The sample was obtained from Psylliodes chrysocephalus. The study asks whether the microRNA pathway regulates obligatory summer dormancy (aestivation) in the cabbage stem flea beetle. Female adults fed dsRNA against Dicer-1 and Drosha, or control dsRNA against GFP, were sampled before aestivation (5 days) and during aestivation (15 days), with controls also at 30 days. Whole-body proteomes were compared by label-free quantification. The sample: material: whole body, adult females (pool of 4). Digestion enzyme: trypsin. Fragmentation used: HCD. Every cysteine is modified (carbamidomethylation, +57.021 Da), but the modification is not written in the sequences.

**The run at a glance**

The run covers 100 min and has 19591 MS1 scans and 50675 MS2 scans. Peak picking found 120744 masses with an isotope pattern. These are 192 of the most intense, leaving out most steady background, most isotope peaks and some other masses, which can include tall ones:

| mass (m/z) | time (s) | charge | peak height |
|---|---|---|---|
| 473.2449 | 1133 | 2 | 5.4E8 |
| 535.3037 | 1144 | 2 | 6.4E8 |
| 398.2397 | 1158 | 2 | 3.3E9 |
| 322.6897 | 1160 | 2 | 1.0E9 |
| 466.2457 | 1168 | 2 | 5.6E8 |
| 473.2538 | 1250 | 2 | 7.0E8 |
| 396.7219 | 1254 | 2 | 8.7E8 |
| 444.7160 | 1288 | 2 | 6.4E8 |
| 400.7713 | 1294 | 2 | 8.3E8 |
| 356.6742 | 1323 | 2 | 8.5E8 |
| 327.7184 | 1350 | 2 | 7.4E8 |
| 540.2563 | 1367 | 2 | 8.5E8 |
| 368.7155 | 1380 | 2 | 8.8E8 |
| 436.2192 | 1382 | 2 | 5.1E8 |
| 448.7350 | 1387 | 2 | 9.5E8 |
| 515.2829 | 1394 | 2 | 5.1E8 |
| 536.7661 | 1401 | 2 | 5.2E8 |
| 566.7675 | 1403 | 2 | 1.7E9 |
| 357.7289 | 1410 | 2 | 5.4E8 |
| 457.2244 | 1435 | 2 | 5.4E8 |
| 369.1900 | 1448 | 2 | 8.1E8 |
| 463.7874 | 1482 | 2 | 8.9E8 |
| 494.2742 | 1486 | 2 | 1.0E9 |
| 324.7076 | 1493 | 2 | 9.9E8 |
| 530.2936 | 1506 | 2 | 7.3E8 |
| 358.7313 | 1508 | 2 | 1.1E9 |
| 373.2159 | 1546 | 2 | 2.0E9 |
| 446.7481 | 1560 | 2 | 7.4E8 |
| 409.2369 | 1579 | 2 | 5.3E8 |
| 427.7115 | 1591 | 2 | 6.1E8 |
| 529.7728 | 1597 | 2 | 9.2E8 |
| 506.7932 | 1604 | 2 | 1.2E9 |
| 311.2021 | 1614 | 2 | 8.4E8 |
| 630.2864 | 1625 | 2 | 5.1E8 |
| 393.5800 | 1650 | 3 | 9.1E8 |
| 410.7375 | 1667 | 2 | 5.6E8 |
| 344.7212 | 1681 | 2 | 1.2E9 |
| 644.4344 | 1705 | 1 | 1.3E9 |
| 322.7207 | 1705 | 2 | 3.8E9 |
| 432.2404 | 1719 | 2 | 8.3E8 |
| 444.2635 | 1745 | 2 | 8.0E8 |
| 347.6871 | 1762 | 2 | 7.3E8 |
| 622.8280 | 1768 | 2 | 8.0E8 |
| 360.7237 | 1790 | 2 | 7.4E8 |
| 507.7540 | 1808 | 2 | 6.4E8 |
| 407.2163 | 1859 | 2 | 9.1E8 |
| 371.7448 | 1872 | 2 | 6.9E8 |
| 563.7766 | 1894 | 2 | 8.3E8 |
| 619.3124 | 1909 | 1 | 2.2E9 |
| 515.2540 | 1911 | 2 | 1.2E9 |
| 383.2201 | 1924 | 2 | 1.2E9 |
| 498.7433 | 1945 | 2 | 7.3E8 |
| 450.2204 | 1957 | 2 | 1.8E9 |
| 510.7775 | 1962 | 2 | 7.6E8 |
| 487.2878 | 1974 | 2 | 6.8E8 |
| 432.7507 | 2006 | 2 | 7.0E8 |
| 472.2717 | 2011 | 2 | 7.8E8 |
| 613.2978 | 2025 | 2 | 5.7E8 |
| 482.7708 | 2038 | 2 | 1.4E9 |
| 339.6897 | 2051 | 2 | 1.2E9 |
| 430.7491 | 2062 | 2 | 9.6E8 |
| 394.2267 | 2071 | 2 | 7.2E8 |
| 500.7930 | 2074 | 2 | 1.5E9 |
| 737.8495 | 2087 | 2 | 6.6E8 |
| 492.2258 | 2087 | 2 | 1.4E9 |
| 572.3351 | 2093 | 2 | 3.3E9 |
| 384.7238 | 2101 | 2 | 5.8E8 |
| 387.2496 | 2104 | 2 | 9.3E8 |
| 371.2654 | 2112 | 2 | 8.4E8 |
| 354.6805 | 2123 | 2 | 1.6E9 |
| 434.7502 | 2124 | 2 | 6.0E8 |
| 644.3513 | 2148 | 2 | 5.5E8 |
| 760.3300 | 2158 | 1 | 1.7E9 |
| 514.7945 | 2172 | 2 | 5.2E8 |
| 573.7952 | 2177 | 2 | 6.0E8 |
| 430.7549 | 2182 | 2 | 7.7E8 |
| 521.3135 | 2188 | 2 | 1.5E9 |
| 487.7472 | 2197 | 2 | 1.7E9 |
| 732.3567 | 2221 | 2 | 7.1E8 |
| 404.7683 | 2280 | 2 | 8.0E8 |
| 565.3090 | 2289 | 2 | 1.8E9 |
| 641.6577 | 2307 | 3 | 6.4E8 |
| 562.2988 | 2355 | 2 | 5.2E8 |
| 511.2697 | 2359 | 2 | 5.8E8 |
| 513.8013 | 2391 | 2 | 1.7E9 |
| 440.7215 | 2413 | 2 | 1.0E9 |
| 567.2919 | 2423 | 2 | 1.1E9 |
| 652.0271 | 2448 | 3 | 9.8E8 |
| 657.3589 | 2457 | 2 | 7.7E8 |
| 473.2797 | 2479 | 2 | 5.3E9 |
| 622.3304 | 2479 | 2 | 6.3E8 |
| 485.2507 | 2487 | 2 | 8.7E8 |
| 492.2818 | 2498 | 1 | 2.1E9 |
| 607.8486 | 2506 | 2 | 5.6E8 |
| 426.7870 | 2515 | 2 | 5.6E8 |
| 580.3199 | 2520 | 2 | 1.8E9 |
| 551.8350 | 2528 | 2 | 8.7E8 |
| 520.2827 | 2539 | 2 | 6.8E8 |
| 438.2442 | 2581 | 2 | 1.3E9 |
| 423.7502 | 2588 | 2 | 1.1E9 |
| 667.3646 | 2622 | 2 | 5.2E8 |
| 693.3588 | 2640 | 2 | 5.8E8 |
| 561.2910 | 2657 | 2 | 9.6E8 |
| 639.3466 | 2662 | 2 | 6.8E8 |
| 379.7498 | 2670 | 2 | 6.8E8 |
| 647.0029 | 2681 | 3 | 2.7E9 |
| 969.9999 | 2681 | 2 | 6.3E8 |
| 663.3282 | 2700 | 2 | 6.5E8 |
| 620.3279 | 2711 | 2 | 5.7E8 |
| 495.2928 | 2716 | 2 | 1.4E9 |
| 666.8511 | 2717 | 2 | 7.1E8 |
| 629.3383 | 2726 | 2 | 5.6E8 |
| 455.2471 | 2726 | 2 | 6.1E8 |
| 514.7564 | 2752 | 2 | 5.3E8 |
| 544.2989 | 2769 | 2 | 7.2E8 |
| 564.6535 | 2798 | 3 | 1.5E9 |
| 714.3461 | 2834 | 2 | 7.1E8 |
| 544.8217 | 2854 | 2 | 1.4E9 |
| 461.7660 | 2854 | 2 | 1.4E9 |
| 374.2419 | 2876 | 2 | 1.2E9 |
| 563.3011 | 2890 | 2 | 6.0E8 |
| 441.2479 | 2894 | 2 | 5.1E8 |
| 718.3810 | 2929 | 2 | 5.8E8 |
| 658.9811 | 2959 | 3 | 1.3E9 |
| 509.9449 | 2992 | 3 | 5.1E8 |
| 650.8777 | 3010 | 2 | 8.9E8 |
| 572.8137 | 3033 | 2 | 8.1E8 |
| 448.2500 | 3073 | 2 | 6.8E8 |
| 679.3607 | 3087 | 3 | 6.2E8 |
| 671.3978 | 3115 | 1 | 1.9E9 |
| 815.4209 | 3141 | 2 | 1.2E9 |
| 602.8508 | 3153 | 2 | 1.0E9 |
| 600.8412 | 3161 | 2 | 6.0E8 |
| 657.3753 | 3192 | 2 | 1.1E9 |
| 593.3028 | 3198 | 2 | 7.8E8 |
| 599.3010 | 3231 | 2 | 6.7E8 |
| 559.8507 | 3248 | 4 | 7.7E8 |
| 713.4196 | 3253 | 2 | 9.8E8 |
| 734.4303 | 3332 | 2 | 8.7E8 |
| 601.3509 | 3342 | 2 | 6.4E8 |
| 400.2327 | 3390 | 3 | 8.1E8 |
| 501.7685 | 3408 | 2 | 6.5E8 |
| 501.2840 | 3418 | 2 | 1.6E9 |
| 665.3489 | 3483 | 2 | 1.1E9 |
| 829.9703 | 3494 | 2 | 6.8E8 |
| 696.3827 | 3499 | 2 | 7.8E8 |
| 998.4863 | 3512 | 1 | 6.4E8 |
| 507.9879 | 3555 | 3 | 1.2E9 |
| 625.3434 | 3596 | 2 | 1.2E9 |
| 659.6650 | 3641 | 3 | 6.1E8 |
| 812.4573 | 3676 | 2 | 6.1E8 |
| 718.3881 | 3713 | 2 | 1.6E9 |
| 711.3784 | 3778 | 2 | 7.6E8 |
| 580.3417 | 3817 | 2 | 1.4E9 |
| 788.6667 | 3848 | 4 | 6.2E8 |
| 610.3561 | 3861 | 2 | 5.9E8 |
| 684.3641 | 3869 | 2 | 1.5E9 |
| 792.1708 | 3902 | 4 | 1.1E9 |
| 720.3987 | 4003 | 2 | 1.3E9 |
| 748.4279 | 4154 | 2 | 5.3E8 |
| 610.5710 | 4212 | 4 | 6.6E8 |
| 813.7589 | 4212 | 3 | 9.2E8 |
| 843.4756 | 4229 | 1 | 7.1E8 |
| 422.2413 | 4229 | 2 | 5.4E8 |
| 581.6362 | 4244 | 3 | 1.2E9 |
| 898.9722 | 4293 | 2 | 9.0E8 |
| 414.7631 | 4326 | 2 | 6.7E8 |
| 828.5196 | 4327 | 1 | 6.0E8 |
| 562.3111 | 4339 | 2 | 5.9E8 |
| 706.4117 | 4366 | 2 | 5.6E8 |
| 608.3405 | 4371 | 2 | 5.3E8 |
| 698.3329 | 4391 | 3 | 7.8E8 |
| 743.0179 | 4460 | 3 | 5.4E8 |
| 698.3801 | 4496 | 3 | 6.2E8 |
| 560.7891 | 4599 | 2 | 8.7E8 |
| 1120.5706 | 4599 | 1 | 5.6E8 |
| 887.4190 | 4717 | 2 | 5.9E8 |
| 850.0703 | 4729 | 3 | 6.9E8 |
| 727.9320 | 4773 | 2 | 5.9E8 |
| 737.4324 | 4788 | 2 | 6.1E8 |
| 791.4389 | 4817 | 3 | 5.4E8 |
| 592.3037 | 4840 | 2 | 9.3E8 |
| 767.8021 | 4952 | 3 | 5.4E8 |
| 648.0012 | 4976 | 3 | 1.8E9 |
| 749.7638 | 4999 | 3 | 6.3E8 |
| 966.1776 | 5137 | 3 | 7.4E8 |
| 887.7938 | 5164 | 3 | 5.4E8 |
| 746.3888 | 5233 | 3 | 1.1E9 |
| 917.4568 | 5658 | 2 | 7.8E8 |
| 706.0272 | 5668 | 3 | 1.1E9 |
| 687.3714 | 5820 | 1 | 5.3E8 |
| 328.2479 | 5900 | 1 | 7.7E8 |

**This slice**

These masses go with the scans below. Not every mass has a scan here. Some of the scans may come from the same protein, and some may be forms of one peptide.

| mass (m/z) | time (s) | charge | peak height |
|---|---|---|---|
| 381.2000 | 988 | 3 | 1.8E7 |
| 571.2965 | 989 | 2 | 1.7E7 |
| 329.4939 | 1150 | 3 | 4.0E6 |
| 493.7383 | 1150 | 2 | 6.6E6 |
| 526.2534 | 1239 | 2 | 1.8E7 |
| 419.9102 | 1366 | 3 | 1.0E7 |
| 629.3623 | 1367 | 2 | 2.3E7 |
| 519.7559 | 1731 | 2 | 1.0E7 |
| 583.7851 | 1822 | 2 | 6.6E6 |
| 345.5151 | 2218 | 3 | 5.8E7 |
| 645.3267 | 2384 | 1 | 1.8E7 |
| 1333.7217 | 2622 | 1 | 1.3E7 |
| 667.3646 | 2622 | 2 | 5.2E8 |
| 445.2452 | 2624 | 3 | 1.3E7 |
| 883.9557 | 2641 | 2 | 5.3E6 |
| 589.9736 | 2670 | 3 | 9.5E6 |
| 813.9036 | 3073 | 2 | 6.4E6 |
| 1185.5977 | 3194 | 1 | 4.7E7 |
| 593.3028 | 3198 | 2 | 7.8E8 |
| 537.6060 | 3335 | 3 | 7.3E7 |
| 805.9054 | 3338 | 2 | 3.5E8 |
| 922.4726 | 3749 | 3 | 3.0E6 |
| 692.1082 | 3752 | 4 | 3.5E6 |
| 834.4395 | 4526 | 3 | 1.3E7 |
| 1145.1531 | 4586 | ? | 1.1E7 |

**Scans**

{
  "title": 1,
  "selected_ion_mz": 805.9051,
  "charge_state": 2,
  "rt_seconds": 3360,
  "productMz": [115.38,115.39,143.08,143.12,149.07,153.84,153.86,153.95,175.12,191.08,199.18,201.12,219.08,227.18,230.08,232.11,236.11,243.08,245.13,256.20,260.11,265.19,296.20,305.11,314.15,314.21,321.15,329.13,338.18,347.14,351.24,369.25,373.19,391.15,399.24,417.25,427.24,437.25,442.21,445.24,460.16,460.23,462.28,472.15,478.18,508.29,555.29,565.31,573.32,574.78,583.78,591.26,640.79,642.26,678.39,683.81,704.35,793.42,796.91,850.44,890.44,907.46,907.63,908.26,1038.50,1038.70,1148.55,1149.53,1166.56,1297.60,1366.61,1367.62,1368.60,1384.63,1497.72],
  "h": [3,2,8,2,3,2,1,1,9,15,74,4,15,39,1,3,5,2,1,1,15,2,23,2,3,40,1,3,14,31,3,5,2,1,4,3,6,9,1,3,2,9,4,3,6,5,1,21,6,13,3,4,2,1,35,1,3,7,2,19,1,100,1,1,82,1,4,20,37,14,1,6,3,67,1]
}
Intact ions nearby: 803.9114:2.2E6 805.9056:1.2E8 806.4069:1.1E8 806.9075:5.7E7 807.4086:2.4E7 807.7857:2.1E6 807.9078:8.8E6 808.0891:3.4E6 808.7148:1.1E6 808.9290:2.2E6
Interpreted peaks: 175.12: y1 | 191.08: internal SM-CO | 199.18: a2 | 201.12: internal IS | 219.08: internal SM | 227.18: b2 | 230.08: internal GGD | 232.11: internal MQ-CO | 260.11: internal MQ | 296.20: b3-H2O | 314.21: b3 | 321.15: y2-NH3 | 329.13: internal SMQ-H2O | 338.18: y2 | 347.14: internal SMQ | 391.15: internal MQM | 417.25: a4 | 427.24: b4-H2O | 437.25: y3 | 445.24: b4 | 460.23: internal ISMQ | 478.18: internal SMQM | 508.29: y4 | 555.29: b5-H2O | 565.31: y5 | 574.78: y11-H2O^2+ | 583.78: y11^2+ | 640.79: y12-NH3^2+ | 678.39: y6 | 683.81: y13-H2O^2+ | 704.35: b6 | 793.42: y7 | 796.91: prec-H2O^2+ | 850.44: y8 | 890.44: y9-NH3 | 907.46: y9 | 1038.50: y10 | 1148.55: y11-H2O | 1149.53: y11-NH3 | 1166.56: y11 | 1297.60: y12 | 1367.62: y13-NH3 | 1384.63: y13 | 1497.72: y14
Peptide call: IISMQMGGDLGAVYR, high, 99%

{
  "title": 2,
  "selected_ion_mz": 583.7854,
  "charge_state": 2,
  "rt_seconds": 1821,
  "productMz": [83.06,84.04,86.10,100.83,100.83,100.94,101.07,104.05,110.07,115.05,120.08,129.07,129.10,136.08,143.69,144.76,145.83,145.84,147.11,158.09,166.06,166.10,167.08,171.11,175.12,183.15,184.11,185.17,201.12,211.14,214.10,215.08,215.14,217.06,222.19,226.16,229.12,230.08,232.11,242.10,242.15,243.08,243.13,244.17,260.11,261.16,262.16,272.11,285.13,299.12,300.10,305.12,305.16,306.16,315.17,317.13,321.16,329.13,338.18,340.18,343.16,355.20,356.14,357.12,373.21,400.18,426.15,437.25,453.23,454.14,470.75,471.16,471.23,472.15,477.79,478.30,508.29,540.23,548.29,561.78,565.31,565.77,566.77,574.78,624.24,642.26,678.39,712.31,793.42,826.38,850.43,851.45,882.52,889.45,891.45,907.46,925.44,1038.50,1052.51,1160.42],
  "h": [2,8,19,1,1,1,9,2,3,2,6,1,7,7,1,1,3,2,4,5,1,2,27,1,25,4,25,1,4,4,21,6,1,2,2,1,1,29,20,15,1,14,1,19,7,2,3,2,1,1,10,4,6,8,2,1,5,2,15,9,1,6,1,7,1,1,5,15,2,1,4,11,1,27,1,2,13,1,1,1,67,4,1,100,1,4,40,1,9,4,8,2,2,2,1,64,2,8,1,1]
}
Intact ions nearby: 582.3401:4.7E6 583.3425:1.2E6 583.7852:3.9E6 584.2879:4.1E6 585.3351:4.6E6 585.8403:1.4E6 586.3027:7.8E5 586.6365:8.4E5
Against scan 1, this peptide measures about 444.24 Da lighter. Recurring here: scan 1's y3, y4, y5, y6, y7, y8, y9 and y10. Moved by the same mass: that scan's b6 to 260.11 (b2 here).
Interpreted peaks: 84.04: imm. Q-NH3 | 86.10: imm. L/I | 101.07: a1 | 104.05: imm. M | 115.05: internal GG | 129.07: internal GA | 136.08: imm. Y | 158.09: y1-NH3 | 171.11: internal LG | 175.12: y1 | 201.12: internal DL-CO | 229.12: internal DL | 230.08: internal GGD | 232.11: a2 | 242.10: b2-H2O | 242.15: internal LGA | 243.08: b2-NH3 | 260.11: b2 | 299.12: b3-H2O | 300.10: b3-NH3 | 317.13: b3 | 321.16: y2-NH3 | 338.18: y2 | 343.16: internal GGDL | 356.14: b4-H2O | 357.12: b4-NH3 | 437.25: y3 | 471.16: b5-H2O | 472.15: b5-NH3 | 508.29: y4 | 565.31: y5 | 574.78: prec-H2O^2+ | 642.26: b7-NH3 | 678.39: y6 | 712.31: b8-H2O | 793.42: y7 | 850.43: y8 | 889.45: y9-H2O | 907.46: y9 | 1038.50: y10
Peptide call: QMGGDLGAVYR, high, 99%

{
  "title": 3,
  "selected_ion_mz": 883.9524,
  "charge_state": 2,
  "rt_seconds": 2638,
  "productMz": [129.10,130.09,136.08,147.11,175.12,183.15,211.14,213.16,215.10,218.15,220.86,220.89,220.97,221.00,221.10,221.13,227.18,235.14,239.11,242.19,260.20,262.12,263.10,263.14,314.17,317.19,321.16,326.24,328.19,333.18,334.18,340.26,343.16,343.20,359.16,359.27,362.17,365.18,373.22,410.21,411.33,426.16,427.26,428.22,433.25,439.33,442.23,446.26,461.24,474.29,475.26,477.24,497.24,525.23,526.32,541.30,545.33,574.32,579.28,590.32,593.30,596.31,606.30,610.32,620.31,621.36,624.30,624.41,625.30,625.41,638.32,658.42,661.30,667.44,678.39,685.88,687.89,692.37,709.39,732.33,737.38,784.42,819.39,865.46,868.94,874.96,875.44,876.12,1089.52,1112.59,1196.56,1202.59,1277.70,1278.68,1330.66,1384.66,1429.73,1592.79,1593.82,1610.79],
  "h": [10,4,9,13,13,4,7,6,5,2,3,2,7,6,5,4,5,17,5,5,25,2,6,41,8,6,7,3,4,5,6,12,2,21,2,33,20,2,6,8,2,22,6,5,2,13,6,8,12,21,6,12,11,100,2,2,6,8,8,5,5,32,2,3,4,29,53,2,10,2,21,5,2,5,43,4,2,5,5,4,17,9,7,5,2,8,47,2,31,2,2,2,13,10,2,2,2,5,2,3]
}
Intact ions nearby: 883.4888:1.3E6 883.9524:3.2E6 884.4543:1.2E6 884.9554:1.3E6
Interpreted peaks: 136.08: imm. Y | 175.12: y1 | 321.16: y2-NH3 | 593.30: b11-NH3^2+ | 678.39: y6 | 874.96: prec-H2O^2+ | 875.44: prec-NH3^2+ | 1089.52: b10 | 1202.59: b11 | 1330.66: b13 | 1384.66: y13 | 1429.73: b14 | 1592.79: b15 | 1610.79: y15
Peptide call: RIISMQMGGDLGAVYR, low, 40%; or something unlisted, low, 60%

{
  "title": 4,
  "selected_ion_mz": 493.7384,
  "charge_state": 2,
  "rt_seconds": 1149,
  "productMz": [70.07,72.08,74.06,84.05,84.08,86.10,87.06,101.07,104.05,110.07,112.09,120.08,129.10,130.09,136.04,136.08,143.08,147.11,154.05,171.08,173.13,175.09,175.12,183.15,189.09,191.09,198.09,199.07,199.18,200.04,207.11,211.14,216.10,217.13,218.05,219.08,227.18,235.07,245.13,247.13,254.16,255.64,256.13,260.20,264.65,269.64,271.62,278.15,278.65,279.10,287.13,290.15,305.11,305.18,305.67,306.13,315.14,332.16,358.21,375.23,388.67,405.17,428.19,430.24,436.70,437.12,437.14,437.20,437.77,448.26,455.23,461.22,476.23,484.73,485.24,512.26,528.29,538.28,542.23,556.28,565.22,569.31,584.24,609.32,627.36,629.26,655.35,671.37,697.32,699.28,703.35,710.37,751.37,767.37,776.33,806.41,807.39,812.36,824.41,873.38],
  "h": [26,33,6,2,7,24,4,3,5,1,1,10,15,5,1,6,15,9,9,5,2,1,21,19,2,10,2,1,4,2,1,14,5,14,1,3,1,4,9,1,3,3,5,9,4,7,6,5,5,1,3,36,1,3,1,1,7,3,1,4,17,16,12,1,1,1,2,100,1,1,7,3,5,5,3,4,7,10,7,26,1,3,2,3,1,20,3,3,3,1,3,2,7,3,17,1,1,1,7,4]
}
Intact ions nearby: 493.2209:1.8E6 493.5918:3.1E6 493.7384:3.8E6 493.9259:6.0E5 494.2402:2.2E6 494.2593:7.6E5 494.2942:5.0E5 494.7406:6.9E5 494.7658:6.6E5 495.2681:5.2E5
Interpreted peaks: 70.07: imm. P | 86.10: imm. L/I | 110.07: imm. H | 112.09: imm. R-NH3 | 120.08: imm. F | 175.12: y1 | 183.15: a2 | 211.14: b2 | 217.13: internal PF-CO | 245.13: internal PF | 271.62: y4^2+ | 290.15: y2 | 306.13: y5-H2O^2+ | 315.14: y5^2+ | 332.16: internal PFS | 358.21: b3 | 388.67: y6^2+ | 405.17: y3 | 428.19: y7-H2O^2+ | 437.20: y7^2+ | 484.73: prec-H2O^2+ | 542.23: y4 | 629.26: y5 | 697.32: b6 | 699.28: internal PFSHN[Deamidated]D | 776.33: y6 | 812.36: b7 | 873.38: y7
Peptide call: LPFSHN[Deamidated]DR, high, 99%

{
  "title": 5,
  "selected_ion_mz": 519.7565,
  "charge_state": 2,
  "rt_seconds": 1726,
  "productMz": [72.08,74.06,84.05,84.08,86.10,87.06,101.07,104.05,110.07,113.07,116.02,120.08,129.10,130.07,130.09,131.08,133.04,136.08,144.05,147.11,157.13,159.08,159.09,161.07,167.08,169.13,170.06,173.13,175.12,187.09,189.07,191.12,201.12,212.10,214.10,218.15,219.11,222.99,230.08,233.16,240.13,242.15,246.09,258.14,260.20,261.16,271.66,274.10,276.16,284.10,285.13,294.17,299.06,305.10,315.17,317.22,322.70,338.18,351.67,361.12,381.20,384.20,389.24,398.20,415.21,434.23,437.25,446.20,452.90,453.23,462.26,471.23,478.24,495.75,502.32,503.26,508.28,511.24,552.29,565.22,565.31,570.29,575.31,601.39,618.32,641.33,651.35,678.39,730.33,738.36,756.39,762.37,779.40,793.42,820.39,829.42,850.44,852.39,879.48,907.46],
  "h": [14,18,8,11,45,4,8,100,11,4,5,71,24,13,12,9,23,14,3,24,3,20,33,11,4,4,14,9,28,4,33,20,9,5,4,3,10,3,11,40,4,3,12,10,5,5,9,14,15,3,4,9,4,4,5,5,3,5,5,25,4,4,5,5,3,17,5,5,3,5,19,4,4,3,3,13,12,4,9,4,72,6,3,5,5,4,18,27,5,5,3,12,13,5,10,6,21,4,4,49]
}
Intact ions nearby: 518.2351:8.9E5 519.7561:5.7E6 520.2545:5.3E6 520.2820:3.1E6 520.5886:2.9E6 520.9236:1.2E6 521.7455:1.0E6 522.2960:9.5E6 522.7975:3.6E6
Relative to scan 2, the neutral mass is about 128.06 Da lighter. The peaks in common include scan 2's y2, y3, y4, y5, y6, y7, y8 and y9. Moved by the same mass: that scan's b3 to 189.07 (b2 here).
Interpreted peaks: 72.08: imm. V | 86.10: imm. L/I | 104.05: imm. M | 136.08: imm. Y | 161.07: a2 | 175.12: y1 | 189.07: b2 | 230.08: internal GGD | 242.15: internal LGA | 246.09: b3 | 338.18: y2 | 361.12: b4 | 437.25: y3 | 508.28: y4 | 511.24: prec-NH3^2+ | 565.31: y5 | 678.39: y6 | 793.42: y7 | 850.44: y8 | 907.46: y9
Peptide call: MGGDLGAVYR, high, 99%

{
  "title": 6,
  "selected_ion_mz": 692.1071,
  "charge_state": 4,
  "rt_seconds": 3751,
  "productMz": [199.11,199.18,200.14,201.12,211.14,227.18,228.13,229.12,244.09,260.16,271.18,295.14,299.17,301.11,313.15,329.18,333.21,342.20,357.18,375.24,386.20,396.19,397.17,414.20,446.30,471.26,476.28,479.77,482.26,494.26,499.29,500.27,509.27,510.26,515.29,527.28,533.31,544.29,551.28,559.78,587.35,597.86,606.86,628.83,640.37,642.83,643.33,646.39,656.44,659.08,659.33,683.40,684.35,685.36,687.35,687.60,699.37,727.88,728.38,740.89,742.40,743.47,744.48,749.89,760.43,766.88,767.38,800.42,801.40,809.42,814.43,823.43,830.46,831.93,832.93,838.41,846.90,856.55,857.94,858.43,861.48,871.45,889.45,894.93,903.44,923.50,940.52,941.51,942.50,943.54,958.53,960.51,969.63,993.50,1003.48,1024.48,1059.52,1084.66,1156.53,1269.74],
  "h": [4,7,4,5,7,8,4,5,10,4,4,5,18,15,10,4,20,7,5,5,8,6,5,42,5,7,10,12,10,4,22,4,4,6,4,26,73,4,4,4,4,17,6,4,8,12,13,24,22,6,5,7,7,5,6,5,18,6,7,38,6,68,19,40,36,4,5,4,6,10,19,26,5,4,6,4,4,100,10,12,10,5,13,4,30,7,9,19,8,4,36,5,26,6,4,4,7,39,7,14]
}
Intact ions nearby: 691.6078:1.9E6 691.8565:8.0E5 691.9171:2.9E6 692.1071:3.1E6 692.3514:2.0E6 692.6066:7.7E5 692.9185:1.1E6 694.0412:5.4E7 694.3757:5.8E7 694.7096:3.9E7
Interpreted peaks: 211.14: b2 | 295.14: internal PTN-H2O | 313.15: internal PTN | 329.18: internal TNL | 375.24: y3 | 386.20: internal TNLG | 471.26: y9-NH3^2+ | 476.28: y4 | 479.77: y9^2+ | 509.27: internal FLTF | 515.29: y5-H2O | 533.31: y5 | 551.28: y10-NH3^2+ | 559.78: y10^2+ | 642.83: b11^2+ | 643.33: b11^2+ iso1 | 646.39: y6 | 687.35: prec-NH3^4+ | 699.37: b12^2+ | 740.89: b13-H2O^2+ | 749.89: b13^2+ | 760.43: y7 | 814.43: b14-H2O^2+ | 823.43: b14^2+ | 861.48: y8 | 894.93: b15-NH3^2+ | 903.44: b15^2+ | 940.52: y9-H2O | 941.51: y9-NH3 | 958.53: y9 | 993.50: b17-H2O^2+ | 1059.52: b18^2+
Peptide call: LPFSHNDRLGFLTFCPTNLGTTVR via the M+2 peak, high, 99%

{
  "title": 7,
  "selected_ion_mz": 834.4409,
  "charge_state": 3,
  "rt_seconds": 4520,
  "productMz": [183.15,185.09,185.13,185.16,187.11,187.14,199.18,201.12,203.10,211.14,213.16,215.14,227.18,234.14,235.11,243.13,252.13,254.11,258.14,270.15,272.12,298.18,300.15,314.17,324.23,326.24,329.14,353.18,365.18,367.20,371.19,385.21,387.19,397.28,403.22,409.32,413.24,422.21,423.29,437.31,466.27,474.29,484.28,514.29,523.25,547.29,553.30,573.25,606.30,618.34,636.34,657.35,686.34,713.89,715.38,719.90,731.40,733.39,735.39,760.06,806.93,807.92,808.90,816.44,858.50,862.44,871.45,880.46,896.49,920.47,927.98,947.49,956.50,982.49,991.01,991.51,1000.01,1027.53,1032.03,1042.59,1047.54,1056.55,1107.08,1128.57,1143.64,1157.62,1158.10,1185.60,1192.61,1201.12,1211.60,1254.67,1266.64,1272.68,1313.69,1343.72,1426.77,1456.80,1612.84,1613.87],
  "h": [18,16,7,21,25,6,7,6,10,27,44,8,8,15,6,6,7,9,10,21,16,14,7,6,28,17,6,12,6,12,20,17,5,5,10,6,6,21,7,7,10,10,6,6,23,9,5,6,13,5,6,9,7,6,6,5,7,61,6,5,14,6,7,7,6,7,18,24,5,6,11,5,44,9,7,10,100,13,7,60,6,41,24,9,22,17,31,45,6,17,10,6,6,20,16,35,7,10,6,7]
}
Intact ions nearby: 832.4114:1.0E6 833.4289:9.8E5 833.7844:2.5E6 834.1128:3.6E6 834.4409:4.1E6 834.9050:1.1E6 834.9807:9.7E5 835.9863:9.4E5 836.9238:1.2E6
Interpreted peaks: 183.15: internal PL-CO | 185.09: internal TT-H2O | 187.11: b2 | 187.14: internal TL-CO | 201.12: internal LS | 203.10: internal TT | 211.14: internal PL | 215.14: internal TL | 234.14: y2 | 243.13: internal LE | 258.14: internal LSG | 270.15: b3-H2O | 300.15: internal GLE | 365.18: y3 | 367.20: y7^2+ | 371.19: b4-H2O | 387.19: internal SGLE | 403.22: internal STTL | 422.21: y4 | 484.28: b5-H2O | 523.25: y5 | 636.34: y6 | 657.35: y12^2+ | 713.89: y13^2+ | 715.38: y7-H2O | 733.39: y7 | 806.93: y15^2+ | 862.44: y8-H2O | 871.45: y16^2+ | 880.46: y8 | 927.98: y17^2+ | 947.49: y18-H2O^2+ | 956.50: y18^2+ | 991.01: y19-H2O^2+ | 991.51: y19-NH3^2+ | 1000.01: y19^2+ | 1027.53: y9 | 1047.54: y20-H2O^2+ | 1056.55: y20^2+ | 1107.08: y21^2+ | 1128.57: y10 | 1185.60: y11 | 1192.61: y23-NH3^2+ | 1201.12: y23^2+ | 1313.69: y12 | 1426.77: y13 | 1612.84: y15
Peptide call: VSTTLSGLEGELKGTFFPLTGMSK via the M+1 peak, high, 99%

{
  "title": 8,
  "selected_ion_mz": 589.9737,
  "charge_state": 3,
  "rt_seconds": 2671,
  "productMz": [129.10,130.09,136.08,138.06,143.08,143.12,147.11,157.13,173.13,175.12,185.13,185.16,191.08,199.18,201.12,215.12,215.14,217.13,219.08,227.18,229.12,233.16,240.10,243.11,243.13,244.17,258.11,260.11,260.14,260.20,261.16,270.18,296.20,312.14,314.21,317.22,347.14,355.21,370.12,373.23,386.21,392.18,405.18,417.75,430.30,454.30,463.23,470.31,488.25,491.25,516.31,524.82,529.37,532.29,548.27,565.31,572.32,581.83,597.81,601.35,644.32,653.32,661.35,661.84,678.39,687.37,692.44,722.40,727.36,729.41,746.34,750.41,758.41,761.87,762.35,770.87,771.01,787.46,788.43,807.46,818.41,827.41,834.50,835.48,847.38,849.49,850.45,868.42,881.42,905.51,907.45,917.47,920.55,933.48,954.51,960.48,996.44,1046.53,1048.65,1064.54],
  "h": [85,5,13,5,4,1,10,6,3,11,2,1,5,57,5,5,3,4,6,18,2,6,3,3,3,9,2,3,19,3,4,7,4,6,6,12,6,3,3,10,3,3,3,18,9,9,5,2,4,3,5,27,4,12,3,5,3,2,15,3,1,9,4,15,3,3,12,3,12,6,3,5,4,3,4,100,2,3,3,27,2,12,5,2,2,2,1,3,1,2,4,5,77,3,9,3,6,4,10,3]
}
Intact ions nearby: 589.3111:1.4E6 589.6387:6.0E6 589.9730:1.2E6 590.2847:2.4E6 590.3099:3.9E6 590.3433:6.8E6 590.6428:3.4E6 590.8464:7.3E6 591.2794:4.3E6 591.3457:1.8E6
Interpreted peaks: 136.08: imm. Y | 175.12: y1 | 199.18: a2 | 227.18: b2 | 296.20: b3-H2O | 314.21: b3 | 347.14: internal SMQ | 417.75: y7^2+ | 532.29: y10^2+ | 597.81: y11^2+ | 653.32: y12-NH3^2+ | 661.84: y12^2+ | 727.36: y13^2+ | 761.87: y14-H2O^2+ | 762.35: y14-NH3^2+ | 770.87: y14^2+ | 818.41: y15-H2O^2+ | 827.41: y15^2+ | 834.50: y7 | 1046.53: y10-NH3
Peptide call: IISMQMGGDLGAVYRR via the M+1 peak, high, 99%

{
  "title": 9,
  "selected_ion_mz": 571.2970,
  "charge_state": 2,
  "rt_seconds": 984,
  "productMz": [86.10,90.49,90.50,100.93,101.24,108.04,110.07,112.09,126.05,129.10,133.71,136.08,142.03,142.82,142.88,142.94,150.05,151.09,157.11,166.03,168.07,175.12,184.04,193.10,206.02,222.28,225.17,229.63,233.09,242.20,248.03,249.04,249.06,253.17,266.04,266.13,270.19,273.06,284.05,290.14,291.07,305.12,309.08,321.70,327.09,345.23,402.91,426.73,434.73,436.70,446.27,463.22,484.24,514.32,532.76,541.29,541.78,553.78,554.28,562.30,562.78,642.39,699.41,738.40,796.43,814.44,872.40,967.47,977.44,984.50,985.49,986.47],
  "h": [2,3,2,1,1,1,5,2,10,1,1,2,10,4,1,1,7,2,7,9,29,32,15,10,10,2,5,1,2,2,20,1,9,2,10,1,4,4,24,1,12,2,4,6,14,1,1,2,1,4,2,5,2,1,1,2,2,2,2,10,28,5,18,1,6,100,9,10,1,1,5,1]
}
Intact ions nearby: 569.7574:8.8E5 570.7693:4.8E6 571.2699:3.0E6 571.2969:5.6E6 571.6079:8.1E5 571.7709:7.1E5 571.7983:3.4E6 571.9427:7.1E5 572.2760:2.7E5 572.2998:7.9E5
Compared with scan 4, this peptide measures about 155.12 Da heavier. Shared peaks include scan 4's y1 and y2. Shifted by that mass: that scan's b7 to 967.47 (b8 here).
Interpreted peaks: 86.10: imm. L/I | 110.07: imm. H | 112.09: imm. R-NH3 | 157.11: y1-H2O | 175.12: y1 | 242.20: a2 | 253.17: b2-NH3 | 270.19: b2 | 290.14: y2 | 426.73: b7^2+ | 436.70: y7^2+ | 484.24: b8^2+ | 514.32: b4 | 562.30: prec-H2O^2+ | 562.78: prec-NH3^2+ | 738.40: b6 | 872.40: y7 | 967.47: b8 | 985.49: y8
Peptide call: RLPFSHNDR, high, 99%

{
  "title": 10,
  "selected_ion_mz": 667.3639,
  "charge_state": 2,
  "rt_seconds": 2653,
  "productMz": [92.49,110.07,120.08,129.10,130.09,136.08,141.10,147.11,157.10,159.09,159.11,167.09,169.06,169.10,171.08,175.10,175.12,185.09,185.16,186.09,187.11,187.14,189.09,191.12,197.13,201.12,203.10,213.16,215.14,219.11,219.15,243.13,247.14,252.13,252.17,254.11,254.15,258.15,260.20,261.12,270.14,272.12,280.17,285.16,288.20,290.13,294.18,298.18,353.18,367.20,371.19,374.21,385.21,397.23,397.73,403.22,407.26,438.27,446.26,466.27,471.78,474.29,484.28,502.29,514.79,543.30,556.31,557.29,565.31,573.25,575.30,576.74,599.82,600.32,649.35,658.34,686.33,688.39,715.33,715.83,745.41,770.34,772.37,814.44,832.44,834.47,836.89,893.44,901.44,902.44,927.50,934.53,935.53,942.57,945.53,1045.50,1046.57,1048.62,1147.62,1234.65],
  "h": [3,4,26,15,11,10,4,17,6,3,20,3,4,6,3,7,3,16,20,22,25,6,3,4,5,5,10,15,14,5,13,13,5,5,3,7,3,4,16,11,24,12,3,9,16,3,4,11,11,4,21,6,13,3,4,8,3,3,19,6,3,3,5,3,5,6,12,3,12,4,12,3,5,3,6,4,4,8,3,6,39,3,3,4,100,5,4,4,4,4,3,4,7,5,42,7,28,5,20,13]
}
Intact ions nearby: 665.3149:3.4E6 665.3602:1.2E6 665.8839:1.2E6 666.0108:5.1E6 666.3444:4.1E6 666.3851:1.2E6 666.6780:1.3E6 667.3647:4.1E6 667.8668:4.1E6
Interpreted peaks: 129.10: y1-H2O | 130.09: y1-NH3 | 147.11: y1 | 159.11: a2 | 169.10: b2-H2O | 171.08: internal ST-H2O | 185.09: internal TT-H2O | 187.11: b2 | 187.14: internal TL-CO | 189.09: internal ST | 197.13: internal TL-H2O | 201.12: internal LS | 203.10: internal TT | 215.14: internal TL | 243.13: internal LE | 258.15: internal LSG | 260.20: y2 | 270.14: b3-H2O | 272.12: internal STT-H2O | 290.13: internal STT | 371.19: b4-H2O | 403.22: internal STTL | 446.26: y4 | 474.29: a5 | 484.28: b5-H2O | 502.29: b5 | 514.79: y10-H2O^2+ | 557.29: y5-H2O | 565.31: y11-H2O^2+ | 575.30: y5 | 688.39: y6 | 745.41: y7 | 832.44: y8 | 945.53: y9 | 1046.57: y10 | 1147.62: y11 | 1234.65: y12
Peptide call: VSTTLSGLEGELK, high, 99%

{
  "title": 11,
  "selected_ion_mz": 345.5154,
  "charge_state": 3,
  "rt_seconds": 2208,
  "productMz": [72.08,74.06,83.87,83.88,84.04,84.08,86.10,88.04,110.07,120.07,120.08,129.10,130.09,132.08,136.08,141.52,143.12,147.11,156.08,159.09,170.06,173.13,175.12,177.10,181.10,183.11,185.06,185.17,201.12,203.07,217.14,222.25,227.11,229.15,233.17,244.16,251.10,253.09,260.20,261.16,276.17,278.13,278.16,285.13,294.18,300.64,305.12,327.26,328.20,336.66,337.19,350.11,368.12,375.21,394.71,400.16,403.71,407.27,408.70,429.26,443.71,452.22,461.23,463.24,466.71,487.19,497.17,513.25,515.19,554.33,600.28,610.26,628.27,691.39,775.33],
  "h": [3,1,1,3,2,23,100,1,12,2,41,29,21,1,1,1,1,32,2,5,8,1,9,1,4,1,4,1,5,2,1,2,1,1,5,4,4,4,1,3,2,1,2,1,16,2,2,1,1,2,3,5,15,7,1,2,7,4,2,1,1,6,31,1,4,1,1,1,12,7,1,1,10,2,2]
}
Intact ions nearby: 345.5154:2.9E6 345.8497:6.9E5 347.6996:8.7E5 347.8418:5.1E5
Interpreted peaks: 74.06: y1^2+ | 84.08: imm. K-NH3 | 86.10: imm. L/I | 88.04: imm. D | 110.07: imm. H | 120.08: imm. F | 129.10: y1-H2O | 130.09: y1-NH3 | 147.11: y1 | 201.12: a2 | 233.17: internal FL-CO | 253.09: internal DH | 261.16: internal FL | 276.17: y2-H2O | 285.13: internal HF | 294.18: y2 | 368.12: internal DDH | 394.71: y6-H2O^2+ | 400.16: internal DHF | 403.71: y6^2+ | 407.27: y3 | 452.22: y7-H2O^2+ | 461.23: y7^2+ | 513.25: internal DHFL | 515.19: internal DDHF | 554.33: y4 | 600.28: a5 | 610.26: b5-H2O | 628.27: b5 | 691.39: y5
Peptide call: IDDHFLFK, high, 99%

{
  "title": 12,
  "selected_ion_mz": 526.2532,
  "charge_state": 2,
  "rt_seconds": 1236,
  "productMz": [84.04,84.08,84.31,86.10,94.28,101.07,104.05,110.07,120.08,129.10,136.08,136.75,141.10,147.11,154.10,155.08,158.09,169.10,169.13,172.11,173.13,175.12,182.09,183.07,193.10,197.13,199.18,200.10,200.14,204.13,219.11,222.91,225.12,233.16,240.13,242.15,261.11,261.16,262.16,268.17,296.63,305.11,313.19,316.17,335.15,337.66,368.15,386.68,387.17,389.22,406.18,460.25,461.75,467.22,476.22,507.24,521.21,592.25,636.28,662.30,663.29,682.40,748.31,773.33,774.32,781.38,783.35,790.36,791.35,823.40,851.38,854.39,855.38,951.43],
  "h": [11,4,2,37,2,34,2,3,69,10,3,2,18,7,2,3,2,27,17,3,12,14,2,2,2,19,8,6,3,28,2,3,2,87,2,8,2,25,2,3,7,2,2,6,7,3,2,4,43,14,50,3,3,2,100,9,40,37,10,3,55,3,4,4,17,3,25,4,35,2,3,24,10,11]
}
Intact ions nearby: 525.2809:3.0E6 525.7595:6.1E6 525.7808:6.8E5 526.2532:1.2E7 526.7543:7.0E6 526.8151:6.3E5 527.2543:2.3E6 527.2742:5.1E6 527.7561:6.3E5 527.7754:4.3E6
Interpreted peaks: 84.04: imm. Q-NH3 | 86.10: imm. L/I | 101.07: imm. Q | 120.08: imm. F | 158.09: y1-NH3 | 172.11: internal QA-CO | 175.12: y1 | 200.10: internal QA | 233.16: a2 | 242.15: internal LQ | 261.11: y4^2+ | 261.16: b2 | 296.63: y5^2+ | 313.19: internal LQA | 335.15: y2 | 389.22: b3 | 406.18: y3 | 460.25: b4 | 521.21: y4 | 592.25: y5 | 663.29: y6 | 774.32: y7-NH3 | 791.35: y7
Peptide call: FLQAAN[Deamidated]ACR, high, 99%

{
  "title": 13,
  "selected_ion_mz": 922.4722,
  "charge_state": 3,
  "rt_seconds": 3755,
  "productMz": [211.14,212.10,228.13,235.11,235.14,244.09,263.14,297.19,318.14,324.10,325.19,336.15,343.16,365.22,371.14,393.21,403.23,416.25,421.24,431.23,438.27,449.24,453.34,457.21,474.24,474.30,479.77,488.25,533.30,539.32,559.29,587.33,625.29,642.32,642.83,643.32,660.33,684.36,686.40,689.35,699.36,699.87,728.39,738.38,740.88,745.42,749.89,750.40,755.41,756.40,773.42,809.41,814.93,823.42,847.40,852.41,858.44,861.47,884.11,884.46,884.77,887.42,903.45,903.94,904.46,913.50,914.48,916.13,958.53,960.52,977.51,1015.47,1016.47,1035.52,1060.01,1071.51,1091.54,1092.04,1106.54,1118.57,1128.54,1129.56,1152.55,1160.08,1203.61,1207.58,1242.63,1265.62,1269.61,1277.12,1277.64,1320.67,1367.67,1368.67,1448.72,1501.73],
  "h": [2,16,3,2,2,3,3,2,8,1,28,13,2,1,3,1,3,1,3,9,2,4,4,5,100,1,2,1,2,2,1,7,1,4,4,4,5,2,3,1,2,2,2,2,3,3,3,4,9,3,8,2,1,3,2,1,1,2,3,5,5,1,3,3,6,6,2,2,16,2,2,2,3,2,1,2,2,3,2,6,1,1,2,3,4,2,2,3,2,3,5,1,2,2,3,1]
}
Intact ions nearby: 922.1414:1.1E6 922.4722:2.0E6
Interpreted peaks: 211.14: b2 | 479.77: y9^2+ | 533.30: y5 | 642.83: b11^2+ | 699.36: b12^2+ | 699.87: b12^2+ iso1 | 740.88: b13-H2O^2+ | 749.89: b13^2+ | 750.40: b13^2+ iso1 | 814.93: b14-NH3^2+ | 823.42: b14^2+ | 861.47: y8 | 884.11: y23^3+ | 903.45: b15^2+ | 916.13: prec-NH3^3+ | 958.53: y9 | 1091.54: y19^2+ | 1092.04: y19^2+ iso1 | 1118.57: y10 | 1160.08: y20^2+ | 1203.61: y21^2+ | 1265.62: y11 | 1277.12: y22^2+
Peptide call: LPFSHNDRLGFLTFCPTNLGTTVR via the M+2 peak, fairly high, 90%

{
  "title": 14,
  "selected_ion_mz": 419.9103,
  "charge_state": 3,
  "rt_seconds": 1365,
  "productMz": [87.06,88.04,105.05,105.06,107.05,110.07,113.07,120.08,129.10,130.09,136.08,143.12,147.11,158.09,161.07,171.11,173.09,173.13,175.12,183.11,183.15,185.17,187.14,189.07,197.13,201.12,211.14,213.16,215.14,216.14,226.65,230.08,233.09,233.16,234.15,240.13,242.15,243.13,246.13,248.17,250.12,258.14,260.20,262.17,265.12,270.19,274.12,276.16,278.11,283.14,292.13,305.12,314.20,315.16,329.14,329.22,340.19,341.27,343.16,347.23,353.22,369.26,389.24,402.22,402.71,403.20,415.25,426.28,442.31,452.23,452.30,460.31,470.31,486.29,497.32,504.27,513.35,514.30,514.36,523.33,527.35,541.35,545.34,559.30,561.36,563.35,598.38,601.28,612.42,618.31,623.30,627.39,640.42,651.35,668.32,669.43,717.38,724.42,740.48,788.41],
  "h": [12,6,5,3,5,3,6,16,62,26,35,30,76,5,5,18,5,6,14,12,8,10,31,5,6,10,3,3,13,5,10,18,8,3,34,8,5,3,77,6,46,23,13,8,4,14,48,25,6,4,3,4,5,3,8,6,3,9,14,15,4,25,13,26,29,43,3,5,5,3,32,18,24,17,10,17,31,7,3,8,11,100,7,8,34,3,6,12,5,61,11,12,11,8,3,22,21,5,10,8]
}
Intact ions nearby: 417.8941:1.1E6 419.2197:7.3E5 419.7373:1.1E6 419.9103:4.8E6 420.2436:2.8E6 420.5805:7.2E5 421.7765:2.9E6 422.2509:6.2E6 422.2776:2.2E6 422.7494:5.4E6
Interpreted peaks: 87.06: imm. N | 88.04: imm. D | 129.10: y1-H2O | 130.09: y1-NH3 | 147.11: y1 | 226.65: b4-H2O^2+ | 258.14: y2-H2O | 262.17: b5-H2O^2+ | 270.19: b2 | 276.16: y2 | 329.14: internal VND | 341.27: a3 | 343.16: internal NDI | 369.26: b3 | 389.24: y3 | 442.31: a4 | 452.30: b4-H2O | 470.31: b4 | 504.27: y4 | 513.35: a5 | 523.33: b5-H2O | 541.35: b5 | 601.28: y5-NH3 | 612.42: a6 | 618.31: y5 | 640.42: b6 | 717.38: y6 | 788.41: y7
Peptide call: RLVTAVNDIEK, high, 99%

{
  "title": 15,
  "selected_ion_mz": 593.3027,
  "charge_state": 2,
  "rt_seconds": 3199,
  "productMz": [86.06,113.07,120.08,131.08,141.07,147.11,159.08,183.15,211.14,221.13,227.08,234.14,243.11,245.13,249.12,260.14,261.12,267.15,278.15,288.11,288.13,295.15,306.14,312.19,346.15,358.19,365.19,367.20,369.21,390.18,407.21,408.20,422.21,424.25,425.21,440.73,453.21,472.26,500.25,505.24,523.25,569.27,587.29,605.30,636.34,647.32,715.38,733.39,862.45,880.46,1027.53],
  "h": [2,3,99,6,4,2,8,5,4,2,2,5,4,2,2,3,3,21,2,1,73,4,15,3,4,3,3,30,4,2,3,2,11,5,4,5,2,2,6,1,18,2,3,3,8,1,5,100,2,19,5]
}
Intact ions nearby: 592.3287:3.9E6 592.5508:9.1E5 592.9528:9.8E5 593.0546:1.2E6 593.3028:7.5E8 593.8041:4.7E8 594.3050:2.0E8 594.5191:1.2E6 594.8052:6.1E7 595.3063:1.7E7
Interpreted peaks: 120.08: imm. F | 131.08: a2 | 141.07: b2-H2O | 147.11: y1 | 159.08: b2 | 183.15: internal PL-CO | 211.14: internal PL | 221.13: internal TF-CO | 234.14: y2 | 245.13: internal FP | 249.12: internal TF | 267.15: internal FF-CO | 278.15: a3 | 288.13: b3-H2O | 295.15: internal FF | 306.14: b3 | 312.19: internal PLT | 358.19: y7-H2O^2+ | 365.19: y3 | 367.20: y7^2+ | 369.21: internal PLTG | 422.21: y4 | 440.73: y8^2+ | 453.21: b4 | 500.25: internal PLTGM | 505.24: y5-H2O | 523.25: y5 | 587.29: internal PLTGMS | 636.34: y6 | 715.38: y7-H2O | 733.39: y7 | 862.45: y8-H2O | 880.46: y8 | 1027.53: y9
Peptide call: GTFFPLTGMSK, high, 99%

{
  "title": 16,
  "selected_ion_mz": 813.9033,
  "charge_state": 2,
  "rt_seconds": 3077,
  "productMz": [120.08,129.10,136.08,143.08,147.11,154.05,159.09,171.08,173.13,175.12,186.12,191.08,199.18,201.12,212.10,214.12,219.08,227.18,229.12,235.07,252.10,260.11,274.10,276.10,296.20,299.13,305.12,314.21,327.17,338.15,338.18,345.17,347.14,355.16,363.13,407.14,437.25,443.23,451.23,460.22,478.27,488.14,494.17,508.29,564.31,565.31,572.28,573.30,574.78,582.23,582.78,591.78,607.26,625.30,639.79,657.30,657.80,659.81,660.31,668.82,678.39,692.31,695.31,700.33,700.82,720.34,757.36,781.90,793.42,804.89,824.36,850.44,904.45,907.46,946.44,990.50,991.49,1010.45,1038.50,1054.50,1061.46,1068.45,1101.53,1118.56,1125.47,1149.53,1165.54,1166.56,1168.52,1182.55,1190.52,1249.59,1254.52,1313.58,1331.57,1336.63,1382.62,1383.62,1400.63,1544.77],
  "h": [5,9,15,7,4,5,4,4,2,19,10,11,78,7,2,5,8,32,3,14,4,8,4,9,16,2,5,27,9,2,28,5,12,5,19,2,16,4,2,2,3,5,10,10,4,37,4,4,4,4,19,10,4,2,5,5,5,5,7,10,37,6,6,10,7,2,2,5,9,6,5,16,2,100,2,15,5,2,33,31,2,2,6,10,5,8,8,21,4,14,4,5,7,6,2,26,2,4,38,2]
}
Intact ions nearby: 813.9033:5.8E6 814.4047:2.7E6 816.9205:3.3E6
Relative to scan 1, this peptide measures about 16.00 Da heavier. Recurring here: scan 1's y2, y3, y4, y5, y6, y7, y8 and y9. Moved by the same mass, divided by the ion's charge: that scan's b6 to 720.34, y10 to 1054.50, y11 to 1182.55, y11^2+ to 591.78, y12 to 1313.58.
Interpreted peaks: 136.08: imm. Y | 173.13: internal IS-CO | 175.12: y1 | 191.08: internal SM-CO | 199.18: a2 | 201.12: internal IS | 219.08: internal SM | 227.18: b2 | 229.12: internal DL | 260.11: internal MQ | 276.10: internal QM[Oxidation] | 296.20: b3-H2O | 314.21: b3 | 338.18: y2 | 347.14: internal SMQ | 407.14: internal MQM[Oxidation] | 437.25: y3 | 460.22: internal ISMQ | 494.17: internal SMQM[Oxidation] | 508.29: y4 | 565.31: y5 | 573.30: b5 | 582.78: y11-H2O^2+ | 591.78: y11^2+ | 625.30: y12-CH4SO^2+ | 657.30: y12^2+ | 657.80: y12^2+ iso1 | 668.82: y13-CH4SO^2+ | 678.39: y6 | 692.31: y13-NH3^2+ | 700.82: y13^2+ | 720.34: b6 | 757.36: y14^2+ | 781.90: prec-CH4SO^2+ | 793.42: y7 | 804.89: prec-H2O^2+ | 850.44: y8 | 907.46: y9 | 990.50: y10-CH4SO | 1054.50: y10 | 1118.56: y11-CH4SO | 1165.54: y11-NH3 | 1182.55: y11 | 1249.59: y12-CH4SO | 1313.58: y12 | 1336.63: y13-CH4SO | 1382.62: y13-H2O | 1383.62: y13-NH3 | 1400.63: y13
Peptide call: IISMQM[Oxidation]GGDLGAVYR, fairly high, 90%; or IISM[Oxidation]QMGGDLGAVYR, very low, 10%

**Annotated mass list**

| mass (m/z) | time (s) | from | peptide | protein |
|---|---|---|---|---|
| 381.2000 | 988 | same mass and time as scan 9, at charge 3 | RLPFSHNDR | arginine kinase (A0A9P0CNS8) |
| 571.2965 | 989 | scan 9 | RLPFSHNDR | arginine kinase (A0A9P0CNS8) |
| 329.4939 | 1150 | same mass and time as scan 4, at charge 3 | LPFSHN[Deamidated]DR | arginine kinase (A0A9P0CNS8) |
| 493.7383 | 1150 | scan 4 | LPFSHN[Deamidated]DR | arginine kinase (A0A9P0CNS8) |
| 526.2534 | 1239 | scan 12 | FLQAAN[Deamidated]ACR | arginine kinase (A0A9P0CNS8) |
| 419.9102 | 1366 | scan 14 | RLVTAVNDIEK | arginine kinase (A0A9P0CNS8) |
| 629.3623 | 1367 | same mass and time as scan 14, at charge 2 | RLVTAVNDIEK | arginine kinase (A0A9P0CNS8) |
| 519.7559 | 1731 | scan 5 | MGGDLGAVYR | arginine kinase (A0A9P0CNS8) |
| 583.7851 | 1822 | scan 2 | QMGGDLGAVYR | arginine kinase (A0A9P0CNS8) |
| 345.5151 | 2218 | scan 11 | IDDHFLFK | arginine kinase (A0A9P0CNS8) |
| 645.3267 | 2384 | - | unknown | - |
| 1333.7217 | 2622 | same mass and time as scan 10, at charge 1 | VSTTLSGLEGELK | arginine kinase (A0A9P0CNS8) |
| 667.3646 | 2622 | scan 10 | VSTTLSGLEGELK | arginine kinase (A0A9P0CNS8) |
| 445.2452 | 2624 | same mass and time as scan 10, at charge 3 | VSTTLSGLEGELK | arginine kinase (A0A9P0CNS8) |
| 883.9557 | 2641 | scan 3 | RIISMQMGGDLGAVYR (only a guess) | arginine kinase (A0A9P0CNS8), if the peptide is right |
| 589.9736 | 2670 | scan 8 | IISMQMGGDLGAVYRR via the M+1 peak | arginine kinase (A0A9P0CNS8) |
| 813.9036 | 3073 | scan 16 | IISMQM[Oxidation]GGDLGAVYR (site uncertain) | arginine kinase (A0A9P0CNS8) |
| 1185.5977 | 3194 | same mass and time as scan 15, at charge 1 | GTFFPLTGMSK | arginine kinase (A0A9P0CNS8) |
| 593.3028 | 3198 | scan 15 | GTFFPLTGMSK | arginine kinase (A0A9P0CNS8) |
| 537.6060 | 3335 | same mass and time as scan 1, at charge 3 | IISMQMGGDLGAVYR | arginine kinase (A0A9P0CNS8) |
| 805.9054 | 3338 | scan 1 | IISMQMGGDLGAVYR | arginine kinase (A0A9P0CNS8) |
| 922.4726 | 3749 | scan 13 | LPFSHNDRLGFLTFCPTNLGTTVR via the M+2 peak | arginine kinase (A0A9P0CNS8) |
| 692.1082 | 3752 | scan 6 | LPFSHNDRLGFLTFCPTNLGTTVR via the M+2 peak | arginine kinase (A0A9P0CNS8) |
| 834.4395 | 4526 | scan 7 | VSTTLSGLEGELKGTFFPLTGMSK via the M+1 peak | arginine kinase (A0A9P0CNS8) |
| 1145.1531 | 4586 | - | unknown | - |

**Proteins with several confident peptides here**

- Scans 1, 2, 4, 5, 6, 7, 8, 9, 10, 11, 12, 13, 14, 15 and 16: 13 peptides of arginine kinase (PSYICH_LOCUS4145, A0A9P0CNS8). These scans cover residues 152-175, 182-189, 194-202 and 230-280 of its 356 residues. Scan 3 may belong here too.